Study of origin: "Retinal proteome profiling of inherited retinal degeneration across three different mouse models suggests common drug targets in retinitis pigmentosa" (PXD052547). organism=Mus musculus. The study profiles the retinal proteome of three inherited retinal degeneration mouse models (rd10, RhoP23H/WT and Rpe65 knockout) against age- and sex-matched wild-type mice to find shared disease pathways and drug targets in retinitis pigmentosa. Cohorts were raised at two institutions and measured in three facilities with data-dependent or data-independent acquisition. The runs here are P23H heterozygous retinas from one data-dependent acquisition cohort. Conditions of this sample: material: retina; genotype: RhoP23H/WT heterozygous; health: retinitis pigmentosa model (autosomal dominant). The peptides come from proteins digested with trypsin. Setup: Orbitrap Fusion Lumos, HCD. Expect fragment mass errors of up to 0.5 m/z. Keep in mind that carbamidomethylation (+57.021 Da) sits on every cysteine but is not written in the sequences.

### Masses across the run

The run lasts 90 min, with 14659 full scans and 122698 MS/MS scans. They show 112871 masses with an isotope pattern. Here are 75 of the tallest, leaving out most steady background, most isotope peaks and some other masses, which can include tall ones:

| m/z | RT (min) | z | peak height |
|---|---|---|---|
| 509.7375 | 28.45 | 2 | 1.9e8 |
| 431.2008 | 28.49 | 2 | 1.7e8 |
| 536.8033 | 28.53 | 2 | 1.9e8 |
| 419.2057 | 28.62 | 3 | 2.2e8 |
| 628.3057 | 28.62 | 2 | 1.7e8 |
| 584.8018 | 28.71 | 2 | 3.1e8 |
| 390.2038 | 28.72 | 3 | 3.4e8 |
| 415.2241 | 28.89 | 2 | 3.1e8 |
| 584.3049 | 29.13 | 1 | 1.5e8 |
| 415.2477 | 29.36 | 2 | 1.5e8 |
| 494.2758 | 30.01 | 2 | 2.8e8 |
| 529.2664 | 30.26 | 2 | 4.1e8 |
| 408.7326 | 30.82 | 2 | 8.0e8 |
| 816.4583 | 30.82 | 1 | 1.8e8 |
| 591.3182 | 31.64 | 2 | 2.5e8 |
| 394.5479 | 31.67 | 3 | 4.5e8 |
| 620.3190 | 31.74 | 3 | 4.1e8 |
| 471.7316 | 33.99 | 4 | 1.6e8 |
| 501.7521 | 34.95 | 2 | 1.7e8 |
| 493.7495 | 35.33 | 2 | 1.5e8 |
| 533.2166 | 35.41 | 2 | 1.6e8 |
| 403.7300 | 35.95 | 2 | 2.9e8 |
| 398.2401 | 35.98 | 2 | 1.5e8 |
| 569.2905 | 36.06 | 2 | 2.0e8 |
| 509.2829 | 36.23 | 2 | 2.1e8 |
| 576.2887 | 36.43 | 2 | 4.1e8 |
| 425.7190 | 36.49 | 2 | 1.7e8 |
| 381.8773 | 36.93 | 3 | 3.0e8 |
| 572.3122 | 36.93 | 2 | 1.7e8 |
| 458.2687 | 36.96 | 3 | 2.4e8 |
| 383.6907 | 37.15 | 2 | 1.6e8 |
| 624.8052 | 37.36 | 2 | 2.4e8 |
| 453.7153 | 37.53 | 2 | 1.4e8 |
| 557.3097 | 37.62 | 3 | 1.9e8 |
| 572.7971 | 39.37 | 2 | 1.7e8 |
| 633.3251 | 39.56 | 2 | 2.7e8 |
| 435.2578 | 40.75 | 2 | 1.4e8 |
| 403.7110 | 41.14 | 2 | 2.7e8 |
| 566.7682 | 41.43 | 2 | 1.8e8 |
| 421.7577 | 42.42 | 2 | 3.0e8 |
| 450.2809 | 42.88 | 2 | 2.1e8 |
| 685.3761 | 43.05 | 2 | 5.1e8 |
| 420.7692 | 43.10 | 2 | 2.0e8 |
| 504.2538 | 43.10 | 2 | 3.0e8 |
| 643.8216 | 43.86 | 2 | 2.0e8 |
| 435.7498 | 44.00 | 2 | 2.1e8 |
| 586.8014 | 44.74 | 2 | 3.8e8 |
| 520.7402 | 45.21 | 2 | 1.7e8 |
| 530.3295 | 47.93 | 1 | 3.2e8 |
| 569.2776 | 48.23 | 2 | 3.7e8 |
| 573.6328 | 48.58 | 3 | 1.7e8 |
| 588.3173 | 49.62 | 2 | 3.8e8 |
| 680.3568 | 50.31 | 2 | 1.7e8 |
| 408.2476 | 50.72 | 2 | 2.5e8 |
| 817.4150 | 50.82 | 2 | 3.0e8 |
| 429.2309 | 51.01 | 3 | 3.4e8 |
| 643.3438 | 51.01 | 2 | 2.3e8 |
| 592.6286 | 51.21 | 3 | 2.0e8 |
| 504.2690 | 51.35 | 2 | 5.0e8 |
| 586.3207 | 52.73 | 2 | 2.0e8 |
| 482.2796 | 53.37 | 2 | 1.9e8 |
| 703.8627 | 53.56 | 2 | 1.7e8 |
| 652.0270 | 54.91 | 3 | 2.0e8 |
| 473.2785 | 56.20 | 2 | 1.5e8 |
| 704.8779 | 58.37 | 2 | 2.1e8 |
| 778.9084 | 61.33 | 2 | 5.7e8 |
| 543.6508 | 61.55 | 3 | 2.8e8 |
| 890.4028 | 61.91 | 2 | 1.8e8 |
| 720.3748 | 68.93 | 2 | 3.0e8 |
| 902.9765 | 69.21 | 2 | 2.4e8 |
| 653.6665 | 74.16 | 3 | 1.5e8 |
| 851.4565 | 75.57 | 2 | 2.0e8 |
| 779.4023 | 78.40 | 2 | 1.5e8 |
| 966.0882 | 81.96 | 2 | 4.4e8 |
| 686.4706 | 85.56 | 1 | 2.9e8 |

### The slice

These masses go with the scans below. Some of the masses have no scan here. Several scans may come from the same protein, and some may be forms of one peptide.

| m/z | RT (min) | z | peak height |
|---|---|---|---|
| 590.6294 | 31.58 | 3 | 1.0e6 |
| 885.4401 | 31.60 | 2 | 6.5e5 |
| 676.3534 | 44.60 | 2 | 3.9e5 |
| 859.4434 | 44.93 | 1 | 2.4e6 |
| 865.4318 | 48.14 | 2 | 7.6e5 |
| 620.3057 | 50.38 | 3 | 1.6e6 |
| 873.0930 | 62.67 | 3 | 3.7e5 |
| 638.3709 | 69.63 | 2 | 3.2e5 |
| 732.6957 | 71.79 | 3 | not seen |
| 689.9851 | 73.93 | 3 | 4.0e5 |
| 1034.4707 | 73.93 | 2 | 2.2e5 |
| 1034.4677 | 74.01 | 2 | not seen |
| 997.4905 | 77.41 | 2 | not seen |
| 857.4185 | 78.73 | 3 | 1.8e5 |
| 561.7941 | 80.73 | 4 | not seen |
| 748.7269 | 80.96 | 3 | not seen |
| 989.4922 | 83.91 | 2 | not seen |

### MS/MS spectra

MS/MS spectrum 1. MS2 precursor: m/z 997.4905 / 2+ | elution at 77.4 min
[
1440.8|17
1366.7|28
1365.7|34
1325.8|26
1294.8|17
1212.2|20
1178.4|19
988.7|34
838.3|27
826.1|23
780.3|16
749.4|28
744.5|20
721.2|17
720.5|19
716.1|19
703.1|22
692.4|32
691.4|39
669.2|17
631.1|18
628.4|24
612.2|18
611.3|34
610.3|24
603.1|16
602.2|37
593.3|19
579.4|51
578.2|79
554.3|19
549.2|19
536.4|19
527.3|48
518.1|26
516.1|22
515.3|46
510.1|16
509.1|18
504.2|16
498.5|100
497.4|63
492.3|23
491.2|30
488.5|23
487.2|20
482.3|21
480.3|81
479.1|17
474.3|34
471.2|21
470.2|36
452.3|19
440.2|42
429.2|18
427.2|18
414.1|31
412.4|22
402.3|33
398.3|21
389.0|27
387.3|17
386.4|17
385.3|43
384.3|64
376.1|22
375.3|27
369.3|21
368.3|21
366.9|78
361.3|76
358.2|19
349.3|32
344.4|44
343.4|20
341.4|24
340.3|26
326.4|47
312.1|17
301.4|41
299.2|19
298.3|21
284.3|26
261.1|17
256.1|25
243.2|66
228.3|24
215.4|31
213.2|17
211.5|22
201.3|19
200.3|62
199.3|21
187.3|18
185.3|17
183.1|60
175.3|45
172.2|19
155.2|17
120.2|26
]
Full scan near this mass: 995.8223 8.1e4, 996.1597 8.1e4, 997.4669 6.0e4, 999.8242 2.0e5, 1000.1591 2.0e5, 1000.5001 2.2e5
Interpreted peaks: 120.2 [immonium F], 175.3 [y1], 215.4 [a2], 243.2 [b2], 326.4 [b3-18], 344.4 [b3], 361.3 [y2], 474.3 [y3], 536.4 [b5-18], 554.3 [b5], 602.2 [y4], 603.1 [y4 M+1], 669.2 [b6], 749.4 [y5], 826.1 [y13^2+], 988.7 [p-18^2+], 1325.8 [y10], 1440.8 [y11]
Potential peptides:
1) LETPLDNSVEFM(+15.99)QIWR (confidence 99%)
Source protein: Secretagogin (Scgn, Q91WD9)

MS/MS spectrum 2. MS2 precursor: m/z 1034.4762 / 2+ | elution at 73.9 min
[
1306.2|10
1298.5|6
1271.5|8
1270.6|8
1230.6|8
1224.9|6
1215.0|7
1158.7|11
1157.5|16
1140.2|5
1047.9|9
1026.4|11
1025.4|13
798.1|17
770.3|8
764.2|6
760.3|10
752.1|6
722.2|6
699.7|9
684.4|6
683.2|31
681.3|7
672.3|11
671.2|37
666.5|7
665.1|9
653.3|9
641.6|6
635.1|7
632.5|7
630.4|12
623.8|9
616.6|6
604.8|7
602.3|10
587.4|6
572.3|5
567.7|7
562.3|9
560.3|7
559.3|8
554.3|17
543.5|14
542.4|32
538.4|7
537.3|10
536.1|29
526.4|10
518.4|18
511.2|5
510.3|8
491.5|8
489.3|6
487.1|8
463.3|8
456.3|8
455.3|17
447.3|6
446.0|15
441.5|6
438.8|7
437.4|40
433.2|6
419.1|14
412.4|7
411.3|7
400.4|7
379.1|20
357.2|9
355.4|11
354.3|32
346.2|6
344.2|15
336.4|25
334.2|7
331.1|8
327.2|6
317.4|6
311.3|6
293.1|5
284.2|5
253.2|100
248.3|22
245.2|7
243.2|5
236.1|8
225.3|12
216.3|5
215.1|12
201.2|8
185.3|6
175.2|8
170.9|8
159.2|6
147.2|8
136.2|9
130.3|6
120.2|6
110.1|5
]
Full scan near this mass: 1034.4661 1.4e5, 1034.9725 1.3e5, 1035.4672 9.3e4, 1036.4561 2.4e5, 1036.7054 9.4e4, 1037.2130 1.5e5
Interpreted peaks: 110.1 [immonium H], 136.2 [immonium Y], 147.2 [y1], 225.3 [a2], 248.3 [y2], 253.2 [b2], 354.3 [b3], 355.4 [b3 M+1], 379.1 [y3], 437.4 [b4-18], 455.3 [b4], 526.4 [a5], 536.1 [b5-18], 537.3 [b5-18 M+1], 542.4 [y4], 543.5 [y4 M+1], 554.3 [b5], 653.3 [y5-18], 671.2 [y5], 672.3 [y5 M+1], 683.2 [b6], 684.4 [b6 M+1], 770.3 [y6 or a7], 798.1 [b7], 1157.5 [y10], 1158.7 [y10 M+1], 1298.5 [b12]
Potential peptides:
1) DHTTVEDLGGCLVEYMTK (confidence 99%)
Source protein: Phakinin (Bfsp2, Q6NVD9)

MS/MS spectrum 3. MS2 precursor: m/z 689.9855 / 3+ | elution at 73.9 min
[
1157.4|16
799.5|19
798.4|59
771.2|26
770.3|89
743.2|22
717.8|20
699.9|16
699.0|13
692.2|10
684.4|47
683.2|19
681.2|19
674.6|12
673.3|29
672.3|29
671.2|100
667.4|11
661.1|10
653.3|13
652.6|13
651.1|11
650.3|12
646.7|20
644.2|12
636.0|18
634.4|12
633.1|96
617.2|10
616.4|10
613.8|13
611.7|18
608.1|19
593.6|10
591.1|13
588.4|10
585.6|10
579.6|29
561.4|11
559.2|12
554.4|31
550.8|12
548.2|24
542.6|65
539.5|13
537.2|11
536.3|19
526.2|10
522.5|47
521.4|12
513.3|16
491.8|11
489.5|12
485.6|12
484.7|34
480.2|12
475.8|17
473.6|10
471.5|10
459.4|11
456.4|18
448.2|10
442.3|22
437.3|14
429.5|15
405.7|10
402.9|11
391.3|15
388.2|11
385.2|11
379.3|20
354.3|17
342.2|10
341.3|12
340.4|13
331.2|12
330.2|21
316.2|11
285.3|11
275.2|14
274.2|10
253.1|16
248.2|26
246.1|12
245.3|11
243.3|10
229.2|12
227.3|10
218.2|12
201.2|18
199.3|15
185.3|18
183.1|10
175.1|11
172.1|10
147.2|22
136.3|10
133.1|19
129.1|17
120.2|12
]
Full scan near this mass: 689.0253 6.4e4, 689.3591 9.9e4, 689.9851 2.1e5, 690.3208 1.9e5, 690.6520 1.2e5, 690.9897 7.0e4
Same neutral mass as scan 2, at another charge and at about the same time. Recurring here: that scan's b2, b3, b5, b7, y1, y2, y3 and y5.
Interpreted peaks: 136.3 [immonium Y], 147.2 [y1], 248.2 [y2], 253.1 [b2], 354.3 [b3], 379.3 [y3], 437.3 [b4-18], 456.4 [b8^2+], 484.7 [b9^2+], 522.5 [y8^2+], 536.3 [b5-18], 542.6 [y4 or y9-17^2+], 550.8 [y9^2+], 554.4 [b5], 579.6 [y10^2+], 593.6 [b11^2+], 636.0 [y11^2+], 671.2 [y5], 672.3 [y5 M+1], 684.4 [p-18^3+], 770.3 [y6], 771.2 [y6 M+1], 798.4 [b7], 799.5 [b7 M+1]
Potential peptides:
1) DHTTVEDLGGCLVEYMTK (confidence 99%)
Source protein: Phakinin (Bfsp2, Q6NVD9)

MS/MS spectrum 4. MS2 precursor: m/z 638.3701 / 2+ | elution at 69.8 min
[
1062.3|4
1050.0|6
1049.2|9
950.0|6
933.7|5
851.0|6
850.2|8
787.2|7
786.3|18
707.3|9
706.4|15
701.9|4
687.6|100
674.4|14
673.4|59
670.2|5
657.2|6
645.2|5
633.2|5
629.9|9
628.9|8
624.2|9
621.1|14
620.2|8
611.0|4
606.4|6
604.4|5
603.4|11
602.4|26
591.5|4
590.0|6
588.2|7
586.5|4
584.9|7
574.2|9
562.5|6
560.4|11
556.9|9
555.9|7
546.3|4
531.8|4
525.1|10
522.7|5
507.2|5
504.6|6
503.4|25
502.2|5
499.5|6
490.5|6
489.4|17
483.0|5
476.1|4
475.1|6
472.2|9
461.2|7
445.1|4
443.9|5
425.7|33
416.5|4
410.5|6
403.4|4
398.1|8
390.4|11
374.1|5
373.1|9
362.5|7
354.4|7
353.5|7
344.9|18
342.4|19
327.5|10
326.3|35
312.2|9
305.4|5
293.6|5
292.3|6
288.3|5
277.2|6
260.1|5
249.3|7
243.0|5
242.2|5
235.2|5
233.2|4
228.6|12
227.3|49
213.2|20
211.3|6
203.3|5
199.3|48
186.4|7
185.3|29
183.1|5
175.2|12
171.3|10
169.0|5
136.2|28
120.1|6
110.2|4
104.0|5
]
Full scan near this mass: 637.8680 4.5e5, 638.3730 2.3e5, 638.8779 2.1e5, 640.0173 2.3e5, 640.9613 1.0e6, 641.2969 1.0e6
Interpreted peaks: 120.1 [immonium F], 175.2 [y1], 185.3 [a2], 213.2 [b2], 288.3 [y2], 342.4 [b3], 416.5 [y3], 461.2 [a4], 489.4 [b4], 490.5 [b4 M+1], 503.4 [y4], 602.4 [y5 or b5], 628.9 [p-18^2+], 673.4 [y6], 674.4 [y6 M+1], 786.3 [y7], 787.2 [y7 M+1]
Potential peptides:
1) VLEFIAVSQLR at M+1 (confidence 75%)
2) something else (confidence 25%)
Source protein: Lon protease homolog, mitochondrial (Lonp1, Q8CGK3), if the peptide is right

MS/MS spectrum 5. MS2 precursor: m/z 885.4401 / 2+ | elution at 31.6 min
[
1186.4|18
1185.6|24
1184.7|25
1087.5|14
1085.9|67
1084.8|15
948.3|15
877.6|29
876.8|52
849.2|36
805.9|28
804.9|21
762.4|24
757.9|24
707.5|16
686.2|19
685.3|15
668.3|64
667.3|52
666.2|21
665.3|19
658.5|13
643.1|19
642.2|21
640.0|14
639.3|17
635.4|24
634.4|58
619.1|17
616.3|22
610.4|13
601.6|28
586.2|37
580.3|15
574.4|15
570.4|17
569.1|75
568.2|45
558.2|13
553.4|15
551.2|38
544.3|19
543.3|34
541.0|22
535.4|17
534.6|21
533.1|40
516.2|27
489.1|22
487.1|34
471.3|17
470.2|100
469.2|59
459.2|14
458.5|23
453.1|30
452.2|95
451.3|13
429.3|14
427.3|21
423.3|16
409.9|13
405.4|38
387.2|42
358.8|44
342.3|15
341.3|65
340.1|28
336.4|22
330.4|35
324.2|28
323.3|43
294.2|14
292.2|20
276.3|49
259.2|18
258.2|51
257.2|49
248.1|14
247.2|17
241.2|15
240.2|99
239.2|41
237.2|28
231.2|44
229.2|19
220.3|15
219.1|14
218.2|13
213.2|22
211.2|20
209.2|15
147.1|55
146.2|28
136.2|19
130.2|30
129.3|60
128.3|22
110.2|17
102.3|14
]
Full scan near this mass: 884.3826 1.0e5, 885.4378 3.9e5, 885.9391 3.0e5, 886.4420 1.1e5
Interpreted peaks: 110.2 [immonium H], 147.1 [y1], 229.2 [a2], 239.2 [b2-18], 240.2 [b2-17], 257.2 [b2], 276.3 [y2], 330.4 [a3], 340.1 [b3-18], 341.3 [b3-17], 405.4 [y3], 459.2 [a4], 470.2 [b4-17], 471.3 [b4-17 M+1], 487.1 [b4], 533.1 [y4], 543.3 [y9^2+], 586.2 [b5], 634.4 [y5], 635.4 [y5 M+1], 667.3 [b6-18], 668.3 [b6-17], 685.3 [b6], 762.4 [y6], 849.2 [y7], 876.8 [p-18^2+], 1184.7 [y10]
Potential peptides:
1) QQTEVVHVSQTQEEK (confidence 99%)
Source protein: Phakinin (Bfsp2, Q6NVD9)

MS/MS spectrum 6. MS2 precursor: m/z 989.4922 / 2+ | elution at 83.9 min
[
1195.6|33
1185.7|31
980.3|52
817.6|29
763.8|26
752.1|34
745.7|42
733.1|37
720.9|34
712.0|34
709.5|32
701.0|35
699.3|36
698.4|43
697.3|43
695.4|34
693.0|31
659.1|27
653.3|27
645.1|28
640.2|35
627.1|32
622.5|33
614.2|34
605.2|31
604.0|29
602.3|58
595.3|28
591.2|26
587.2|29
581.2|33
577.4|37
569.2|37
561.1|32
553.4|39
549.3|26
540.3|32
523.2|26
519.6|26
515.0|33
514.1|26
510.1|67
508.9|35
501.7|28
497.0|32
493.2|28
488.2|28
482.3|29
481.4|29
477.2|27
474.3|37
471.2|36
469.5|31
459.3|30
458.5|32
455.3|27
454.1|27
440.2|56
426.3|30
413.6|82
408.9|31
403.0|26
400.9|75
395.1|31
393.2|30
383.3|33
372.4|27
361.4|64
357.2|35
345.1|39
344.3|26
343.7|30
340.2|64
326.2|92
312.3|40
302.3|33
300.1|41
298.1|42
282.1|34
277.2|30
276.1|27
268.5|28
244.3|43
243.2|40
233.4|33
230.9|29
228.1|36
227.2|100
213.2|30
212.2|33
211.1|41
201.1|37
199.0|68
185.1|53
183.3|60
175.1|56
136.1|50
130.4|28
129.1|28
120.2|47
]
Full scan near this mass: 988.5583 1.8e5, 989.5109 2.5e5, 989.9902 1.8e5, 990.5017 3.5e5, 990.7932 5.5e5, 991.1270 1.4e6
Compared with scan 1, this peptide measures about 16.00 Da lighter. Shared peaks include scan 1's b2, b3, y1, y2, y3 and y4.
Interpreted peaks: 120.2 [immonium F], 175.1 [y1], 243.2 [b2], 326.2 [b3-18], 344.3 [b3], 361.4 [y2], 474.3 [y3], 602.3 [y4], 980.3 [p-18^2+], 1195.6 [y9]
Potential peptides:
1) LETPLDNSVEFMQIWR (confidence 90%)
Source protein: Secretagogin (Scgn, Q91WD9)

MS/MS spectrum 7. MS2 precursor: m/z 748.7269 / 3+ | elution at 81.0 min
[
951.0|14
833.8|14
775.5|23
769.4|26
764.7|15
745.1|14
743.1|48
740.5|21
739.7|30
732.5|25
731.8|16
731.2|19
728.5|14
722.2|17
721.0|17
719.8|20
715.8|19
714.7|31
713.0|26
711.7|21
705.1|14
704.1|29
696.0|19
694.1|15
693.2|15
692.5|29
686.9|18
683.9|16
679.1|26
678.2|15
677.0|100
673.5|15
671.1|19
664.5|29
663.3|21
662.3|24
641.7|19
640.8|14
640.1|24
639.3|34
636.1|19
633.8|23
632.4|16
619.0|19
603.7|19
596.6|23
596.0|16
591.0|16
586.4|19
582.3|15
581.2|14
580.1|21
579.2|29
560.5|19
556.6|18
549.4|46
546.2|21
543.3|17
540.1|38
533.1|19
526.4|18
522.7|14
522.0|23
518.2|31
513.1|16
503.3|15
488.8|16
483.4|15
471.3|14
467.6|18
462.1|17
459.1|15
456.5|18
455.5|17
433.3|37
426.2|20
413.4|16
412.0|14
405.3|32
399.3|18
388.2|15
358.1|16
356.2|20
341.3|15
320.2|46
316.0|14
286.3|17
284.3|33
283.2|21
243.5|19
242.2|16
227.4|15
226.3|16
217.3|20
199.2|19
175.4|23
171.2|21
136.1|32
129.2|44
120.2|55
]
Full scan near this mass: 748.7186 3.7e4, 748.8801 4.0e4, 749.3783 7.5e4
Interpreted peaks: 120.2 [immonium F], 459.1 [b4], 518.2 [b9-18^2+ or b13^3+], 540.1 [y9^2+], 677.0 [y17^3+], 692.5 [y6], 743.1 [p-18^3+]
Potential peptides:
1) TDLEHQIESLKEELGFLSR (confidence 95%)
Source protein: Phakinin (Bfsp2, Q6NVD9)

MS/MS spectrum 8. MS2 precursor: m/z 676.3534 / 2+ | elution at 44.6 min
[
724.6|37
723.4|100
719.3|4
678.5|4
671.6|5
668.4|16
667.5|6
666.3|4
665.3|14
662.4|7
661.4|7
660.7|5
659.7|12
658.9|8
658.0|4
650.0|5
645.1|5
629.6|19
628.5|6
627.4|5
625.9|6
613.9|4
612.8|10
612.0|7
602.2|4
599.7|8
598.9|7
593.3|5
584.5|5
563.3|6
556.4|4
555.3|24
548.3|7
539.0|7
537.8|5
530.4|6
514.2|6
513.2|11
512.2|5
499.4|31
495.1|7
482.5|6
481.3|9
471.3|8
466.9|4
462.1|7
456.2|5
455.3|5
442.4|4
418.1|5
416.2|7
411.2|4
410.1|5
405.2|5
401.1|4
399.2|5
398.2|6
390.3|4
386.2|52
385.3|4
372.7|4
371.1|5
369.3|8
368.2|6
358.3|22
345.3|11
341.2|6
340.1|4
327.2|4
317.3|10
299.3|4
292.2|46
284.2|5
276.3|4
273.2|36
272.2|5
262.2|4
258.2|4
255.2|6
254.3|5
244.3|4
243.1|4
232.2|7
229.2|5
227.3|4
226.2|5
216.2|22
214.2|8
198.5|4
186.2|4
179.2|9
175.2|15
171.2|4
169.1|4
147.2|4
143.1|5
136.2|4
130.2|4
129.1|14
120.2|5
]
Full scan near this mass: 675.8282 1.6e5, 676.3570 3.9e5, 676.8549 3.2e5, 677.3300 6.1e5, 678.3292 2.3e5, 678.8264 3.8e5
Interpreted peaks: 147.2 [a2], 175.2 [y1 or b2], 214.2 [b3-18], 232.2 [b3], 317.3 [a4], 327.2 [b4-18], 345.3 [b4], 416.2 [b5], 513.2 [b6-17], 530.4 [b6], 555.3 [y5], 556.4 [y5 M+1], 629.6 [b7], 723.4 [y7]
Potential peptides:
1) SSGLANVPAPGPER (confidence 99%)
Source protein: Phakinin (Bfsp2, Q6NVD9)

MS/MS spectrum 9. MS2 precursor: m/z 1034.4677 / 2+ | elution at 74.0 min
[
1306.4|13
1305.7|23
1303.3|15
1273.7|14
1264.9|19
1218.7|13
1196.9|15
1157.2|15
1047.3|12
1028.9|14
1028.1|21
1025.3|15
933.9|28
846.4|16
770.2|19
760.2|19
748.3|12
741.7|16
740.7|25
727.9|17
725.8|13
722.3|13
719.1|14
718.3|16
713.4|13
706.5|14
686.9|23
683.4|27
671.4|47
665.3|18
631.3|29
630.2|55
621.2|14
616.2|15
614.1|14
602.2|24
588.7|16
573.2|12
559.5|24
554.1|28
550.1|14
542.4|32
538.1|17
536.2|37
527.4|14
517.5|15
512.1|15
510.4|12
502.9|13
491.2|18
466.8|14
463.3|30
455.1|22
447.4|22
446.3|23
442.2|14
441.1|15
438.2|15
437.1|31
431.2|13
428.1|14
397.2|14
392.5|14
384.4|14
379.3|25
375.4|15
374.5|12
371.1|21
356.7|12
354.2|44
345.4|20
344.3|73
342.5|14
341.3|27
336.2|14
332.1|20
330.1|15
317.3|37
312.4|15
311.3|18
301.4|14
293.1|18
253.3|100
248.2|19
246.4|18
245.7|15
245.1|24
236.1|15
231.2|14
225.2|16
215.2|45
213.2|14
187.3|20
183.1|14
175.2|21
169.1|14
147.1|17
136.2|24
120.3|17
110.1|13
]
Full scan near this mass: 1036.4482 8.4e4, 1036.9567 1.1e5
Same neutral mass as scan 3, at another charge and at about the same time. The peaks in common include that scan's b2, b3, y1, y2, y3 and y5.
Interpreted peaks: 110.1 [immonium H], 136.2 [immonium Y], 147.1 [y1], 225.2 [a2], 231.2 [y2-17], 248.2 [y2], 253.3 [b2], 336.2 [b3-18], 354.2 [b3], 379.3 [y3], 542.4 [y4], 665.3 [b6-18], 671.4 [y5], 683.4 [b6]
Potential peptides:
1) DHTTVEDLGGCLVEYMTK (confidence 99%)
Source protein: Phakinin (Bfsp2, Q6NVD9)

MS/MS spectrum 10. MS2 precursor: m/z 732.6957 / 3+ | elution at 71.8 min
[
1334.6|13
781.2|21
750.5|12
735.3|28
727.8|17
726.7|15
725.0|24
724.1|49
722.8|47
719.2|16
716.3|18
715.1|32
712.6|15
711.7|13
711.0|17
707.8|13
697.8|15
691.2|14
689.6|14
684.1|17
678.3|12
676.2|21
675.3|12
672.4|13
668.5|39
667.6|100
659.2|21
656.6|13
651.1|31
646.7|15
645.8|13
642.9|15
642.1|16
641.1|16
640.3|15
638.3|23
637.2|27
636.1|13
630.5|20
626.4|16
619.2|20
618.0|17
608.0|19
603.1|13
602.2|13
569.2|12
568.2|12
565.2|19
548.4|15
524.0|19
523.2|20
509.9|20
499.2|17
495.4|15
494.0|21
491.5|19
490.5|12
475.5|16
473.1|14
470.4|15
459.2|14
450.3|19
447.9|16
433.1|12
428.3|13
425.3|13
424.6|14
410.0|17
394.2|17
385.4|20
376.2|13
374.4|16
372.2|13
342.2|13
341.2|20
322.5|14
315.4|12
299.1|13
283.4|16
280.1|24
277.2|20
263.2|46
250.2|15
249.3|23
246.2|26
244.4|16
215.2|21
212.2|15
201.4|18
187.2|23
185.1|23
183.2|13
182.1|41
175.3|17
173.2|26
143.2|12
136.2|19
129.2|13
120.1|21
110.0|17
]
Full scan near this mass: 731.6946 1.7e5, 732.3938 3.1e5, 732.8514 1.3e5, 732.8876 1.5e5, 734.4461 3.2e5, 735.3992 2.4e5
Interpreted peaks: 120.1 [immonium F], 175.3 [y1], 263.2 [b2], 283.4 [y4^2+], 376.2 [b3-18], 394.2 [b3], 450.3 [y3], 523.2 [b4], 565.2 [y4], 636.1 [b5], 667.6 [y12^2+], 678.3 [y5], 735.3 [b6], 781.2 [y14^2+]
Potential peptides:
1) DM(+15.99)MELVQPSISGVDLDKFR (confidence 98%)
Source protein: Secretagogin (Scgn, Q91WD9)

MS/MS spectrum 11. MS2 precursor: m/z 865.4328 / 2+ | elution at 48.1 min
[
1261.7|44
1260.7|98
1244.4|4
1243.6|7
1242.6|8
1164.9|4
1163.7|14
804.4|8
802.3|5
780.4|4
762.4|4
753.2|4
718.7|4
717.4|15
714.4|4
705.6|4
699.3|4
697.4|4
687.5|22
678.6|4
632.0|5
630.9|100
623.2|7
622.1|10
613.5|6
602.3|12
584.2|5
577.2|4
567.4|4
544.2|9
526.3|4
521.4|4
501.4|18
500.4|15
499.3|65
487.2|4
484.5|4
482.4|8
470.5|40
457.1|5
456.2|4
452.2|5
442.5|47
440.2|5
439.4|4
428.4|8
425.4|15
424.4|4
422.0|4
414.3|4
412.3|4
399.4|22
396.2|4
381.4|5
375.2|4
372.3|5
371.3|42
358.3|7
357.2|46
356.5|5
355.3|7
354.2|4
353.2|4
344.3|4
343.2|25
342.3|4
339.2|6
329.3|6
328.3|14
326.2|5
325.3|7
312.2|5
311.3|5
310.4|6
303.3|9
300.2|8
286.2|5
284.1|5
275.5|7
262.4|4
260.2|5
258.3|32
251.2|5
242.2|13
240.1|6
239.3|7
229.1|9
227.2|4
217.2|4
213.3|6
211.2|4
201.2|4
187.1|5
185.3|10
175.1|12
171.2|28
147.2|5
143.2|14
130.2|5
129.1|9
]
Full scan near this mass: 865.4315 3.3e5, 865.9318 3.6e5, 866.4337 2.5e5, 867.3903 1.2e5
Interpreted peaks: 143.2 [a2], 171.2 [b2], 175.1 [y1], 242.2 [b3], 286.2 [y2-17], 303.3 [y2], 339.2 [b4-18], 357.2 [b4], 358.3 [b4 M+1], 452.2 [b5-18], 482.4 [y4-17], 499.3 [y4], 500.4 [y4 M+1], 501.4 [y9-18^2+], 567.4 [b6], 622.1 [y12-18^2+], 630.9 [y12^2+], 687.5 [y13^2+], 717.4 [y6], 780.4 [y15^2+], 804.4 [y7], 1163.7 [y11], 1242.6 [y12-18], 1260.7 [y12], 1261.7 [y12 M+1]
Potential peptides:
1) VAADLPSGTNSSMPVQR (confidence 99%)
Source protein: Phakinin (Bfsp2, Q6NVD9)

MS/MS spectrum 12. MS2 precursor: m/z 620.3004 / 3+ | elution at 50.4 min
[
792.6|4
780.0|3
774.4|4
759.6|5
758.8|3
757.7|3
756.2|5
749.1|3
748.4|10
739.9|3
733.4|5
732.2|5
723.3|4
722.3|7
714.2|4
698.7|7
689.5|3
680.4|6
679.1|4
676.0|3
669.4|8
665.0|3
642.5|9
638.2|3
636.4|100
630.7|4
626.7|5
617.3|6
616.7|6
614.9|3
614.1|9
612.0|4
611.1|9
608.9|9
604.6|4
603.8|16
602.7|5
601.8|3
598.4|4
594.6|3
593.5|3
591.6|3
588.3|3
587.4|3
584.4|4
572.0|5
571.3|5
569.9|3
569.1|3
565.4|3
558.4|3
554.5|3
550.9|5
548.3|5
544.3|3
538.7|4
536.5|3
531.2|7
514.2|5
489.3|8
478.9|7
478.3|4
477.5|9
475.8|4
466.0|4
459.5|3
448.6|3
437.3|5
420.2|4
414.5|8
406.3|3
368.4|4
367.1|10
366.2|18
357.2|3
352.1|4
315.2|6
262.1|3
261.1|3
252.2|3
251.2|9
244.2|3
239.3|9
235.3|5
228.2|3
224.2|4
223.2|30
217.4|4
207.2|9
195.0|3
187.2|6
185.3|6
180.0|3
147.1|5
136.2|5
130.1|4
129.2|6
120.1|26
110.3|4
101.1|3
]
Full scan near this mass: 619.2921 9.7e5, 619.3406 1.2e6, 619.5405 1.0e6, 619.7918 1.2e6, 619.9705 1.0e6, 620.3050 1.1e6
Interpreted peaks: 120.1 [immonium F], 147.1 [y1], 207.2 [a2], 262.1 [y2], 489.3 [y5], 642.5 [y12^2+], 748.4 [y14^2+]
Potential peptides:
1) FSQ(+0.98)VLHDIGENEGGIDK (confidence 80%)
2) FSQVLHDIGENEGGIDK at M+1 (confidence 10%)
3) FSQVLHDIGEN(+0.98)EGGIDK (confidence 5%)
Source protein: 1,4-alpha-glucan-branching enzyme (Gbe1, Q9D6Y9)

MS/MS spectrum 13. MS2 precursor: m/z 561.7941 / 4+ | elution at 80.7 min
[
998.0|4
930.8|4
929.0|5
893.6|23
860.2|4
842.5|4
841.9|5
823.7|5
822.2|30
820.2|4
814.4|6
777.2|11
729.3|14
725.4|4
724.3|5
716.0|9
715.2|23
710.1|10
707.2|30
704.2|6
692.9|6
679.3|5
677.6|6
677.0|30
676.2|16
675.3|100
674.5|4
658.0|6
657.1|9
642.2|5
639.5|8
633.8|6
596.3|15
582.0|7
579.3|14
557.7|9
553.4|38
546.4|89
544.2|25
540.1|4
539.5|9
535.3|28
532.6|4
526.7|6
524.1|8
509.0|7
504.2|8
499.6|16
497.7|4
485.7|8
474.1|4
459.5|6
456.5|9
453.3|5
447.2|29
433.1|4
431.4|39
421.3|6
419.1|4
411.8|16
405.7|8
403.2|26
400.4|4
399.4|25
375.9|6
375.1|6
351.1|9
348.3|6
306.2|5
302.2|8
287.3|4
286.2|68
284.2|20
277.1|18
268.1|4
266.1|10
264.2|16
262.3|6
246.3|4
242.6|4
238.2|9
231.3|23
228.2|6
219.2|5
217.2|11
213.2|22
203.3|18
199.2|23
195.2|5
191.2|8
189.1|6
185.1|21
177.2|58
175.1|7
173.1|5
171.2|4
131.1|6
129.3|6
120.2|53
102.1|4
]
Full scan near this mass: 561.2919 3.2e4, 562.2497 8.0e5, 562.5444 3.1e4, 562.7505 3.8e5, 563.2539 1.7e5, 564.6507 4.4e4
Interpreted peaks: 120.2 [immonium F], 175.1 [y1], 189.1 [a2], 217.2 [b2], 302.2 [a3], 375.1 [y3], 557.7 [p-18^4+], 579.3 [y5], 596.3 [b5 or y10^2+], 677.0 [y17^3+], 707.2 [b6-17], 715.2 [y18^3+], 724.3 [b6], 777.2 [b13^2+], 893.6 [y15^2+]
Potential peptides:
1) TDLEHQIESLKEELGFLSR (confidence 99%)
Source protein: Phakinin (Bfsp2, Q6NVD9)

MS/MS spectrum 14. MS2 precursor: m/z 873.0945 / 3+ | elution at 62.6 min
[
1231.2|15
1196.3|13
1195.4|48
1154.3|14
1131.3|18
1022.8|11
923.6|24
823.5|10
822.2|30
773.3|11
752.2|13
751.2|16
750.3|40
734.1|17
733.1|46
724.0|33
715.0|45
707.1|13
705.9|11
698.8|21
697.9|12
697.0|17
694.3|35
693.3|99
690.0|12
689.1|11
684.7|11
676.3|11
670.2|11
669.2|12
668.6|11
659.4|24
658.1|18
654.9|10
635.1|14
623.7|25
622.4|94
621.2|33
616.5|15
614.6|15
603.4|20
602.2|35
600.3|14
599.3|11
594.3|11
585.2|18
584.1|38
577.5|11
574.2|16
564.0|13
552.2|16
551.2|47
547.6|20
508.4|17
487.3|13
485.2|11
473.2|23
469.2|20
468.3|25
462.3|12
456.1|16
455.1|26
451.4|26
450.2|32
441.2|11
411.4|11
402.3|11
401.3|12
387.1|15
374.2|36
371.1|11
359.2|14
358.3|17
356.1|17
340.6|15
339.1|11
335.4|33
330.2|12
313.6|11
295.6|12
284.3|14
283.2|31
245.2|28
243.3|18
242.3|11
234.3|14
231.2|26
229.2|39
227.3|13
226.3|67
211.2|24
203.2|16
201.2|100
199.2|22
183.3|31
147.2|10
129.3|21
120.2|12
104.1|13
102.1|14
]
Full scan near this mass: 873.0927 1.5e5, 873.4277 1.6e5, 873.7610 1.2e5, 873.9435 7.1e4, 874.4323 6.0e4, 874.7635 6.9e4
Interpreted peaks: 102.1 [a1], 104.1 [immonium M], 147.2 [y1], 201.2 [a2], 229.2 [b2], 234.3 [y2], 330.2 [a3], 335.4 [y3], 358.3 [b3 or b6^2+], 450.2 [y4], 455.1 [b4-18], 473.2 [b4], 551.2 [y5], 552.2 [y5 M+1], 584.1 [b5-18 or y16^3+], 602.2 [b5], 622.4 [y6], 668.6 [b12^2+], 676.3 [y7-17], 693.3 [y7], 694.3 [y7 M+1], 724.0 [b13-18^2+], 733.1 [b13^2+], 822.2 [y8], 923.6 [y17^2+ or y9], 1195.4 [y22^2+]
Potential peptides:
1) EVEDELGPKPQLEMVTEAATDTSK (confidence 99%)
Source protein: Lon protease homolog, mitochondrial (Lonp1, Q8CGK3)

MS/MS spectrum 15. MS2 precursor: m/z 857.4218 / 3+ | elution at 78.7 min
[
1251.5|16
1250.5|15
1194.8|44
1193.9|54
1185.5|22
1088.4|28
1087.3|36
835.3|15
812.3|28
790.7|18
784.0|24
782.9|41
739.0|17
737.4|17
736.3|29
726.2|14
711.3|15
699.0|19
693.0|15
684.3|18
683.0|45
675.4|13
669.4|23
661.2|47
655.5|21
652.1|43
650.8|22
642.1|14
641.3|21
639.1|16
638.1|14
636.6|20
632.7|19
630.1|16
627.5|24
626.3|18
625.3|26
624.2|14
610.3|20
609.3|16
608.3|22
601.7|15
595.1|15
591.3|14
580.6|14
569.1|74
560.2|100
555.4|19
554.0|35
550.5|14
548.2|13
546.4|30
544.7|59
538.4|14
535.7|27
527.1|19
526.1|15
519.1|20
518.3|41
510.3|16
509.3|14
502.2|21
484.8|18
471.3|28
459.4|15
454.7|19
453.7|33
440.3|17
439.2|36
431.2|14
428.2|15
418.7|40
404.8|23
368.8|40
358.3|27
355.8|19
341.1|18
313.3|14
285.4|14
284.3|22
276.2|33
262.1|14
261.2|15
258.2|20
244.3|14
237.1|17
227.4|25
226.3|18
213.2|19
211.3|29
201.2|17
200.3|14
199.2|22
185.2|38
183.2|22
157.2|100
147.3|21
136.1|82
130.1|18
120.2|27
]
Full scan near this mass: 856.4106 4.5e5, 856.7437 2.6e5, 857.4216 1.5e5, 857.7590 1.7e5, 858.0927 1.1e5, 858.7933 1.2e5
Interpreted peaks: 120.2 [immonium F], 136.1 [immonium Y], 157.2 [a2], 185.2 [b2], 276.2 [y2], 439.2 [y3], 510.3 [b9^2+], 554.0 [y4], 610.3 [b11^2+], 655.5 [b6], 661.2 [b12^2+], 683.0 [y5], 812.3 [y6], 1087.3 [y8], 1193.9 [y19^2+], 1250.5 [y9]
Potential peptides:
1) ALPLFLHQVAETYFQEEDYEK (confidence 99%)
Source protein: Consortin (Cnst, Q8CBC4)

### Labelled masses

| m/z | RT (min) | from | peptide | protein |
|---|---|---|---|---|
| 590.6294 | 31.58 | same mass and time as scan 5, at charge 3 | QQTEVVHVSQTQEEK | Bfsp2 |
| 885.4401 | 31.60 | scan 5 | QQTEVVHVSQTQEEK | Bfsp2 |
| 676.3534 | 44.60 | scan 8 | SSGLANVPAPGPER | Bfsp2 |
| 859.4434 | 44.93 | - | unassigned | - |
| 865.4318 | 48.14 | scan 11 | VAADLPSGTNSSMPVQR | Bfsp2 |
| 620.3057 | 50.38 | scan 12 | FSQ(+0.98)VLHDIGENEGGIDK (modification uncertain) | Gbe1 |
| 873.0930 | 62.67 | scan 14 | EVEDELGPKPQLEMVTEAATDTSK | Lonp1 |
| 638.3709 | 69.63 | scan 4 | VLEFIAVSQLR at M+1 (uncertain) | Lonp1, if the peptide is right |
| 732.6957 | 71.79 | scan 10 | DM(+15.99)MELVQPSISGVDLDKFR | Scgn |
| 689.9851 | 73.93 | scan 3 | DHTTVEDLGGCLVEYMTK | Bfsp2 |
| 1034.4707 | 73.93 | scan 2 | DHTTVEDLGGCLVEYMTK | Bfsp2 |
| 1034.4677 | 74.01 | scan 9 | DHTTVEDLGGCLVEYMTK | Bfsp2 |
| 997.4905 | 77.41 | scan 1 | LETPLDNSVEFM(+15.99)QIWR | Scgn |
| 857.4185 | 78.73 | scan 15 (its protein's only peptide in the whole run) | ALPLFLHQVAETYFQEEDYEK | Cnst (rests on one peptide) |
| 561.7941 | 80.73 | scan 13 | TDLEHQIESLKEELGFLSR | Bfsp2 |
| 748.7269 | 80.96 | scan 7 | TDLEHQIESLKEELGFLSR | Bfsp2 |
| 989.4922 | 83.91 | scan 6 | LETPLDNSVEFMQIWR | Scgn |

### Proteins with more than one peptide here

- Scans 1, 6 and 10: 2 peptides of Secretagogin (Scgn, Q91WD9). These scans cover residues 100-115 and 228-246 of its 276 residues.
- Scans 2, 3, 5, 7, 8, 9, 11 and 13: 5 peptides of Phakinin (Bfsp2, Q6NVD9). These scans cover residues 6-22, 91-122, 222-240 and 299-313 of its 416 residues.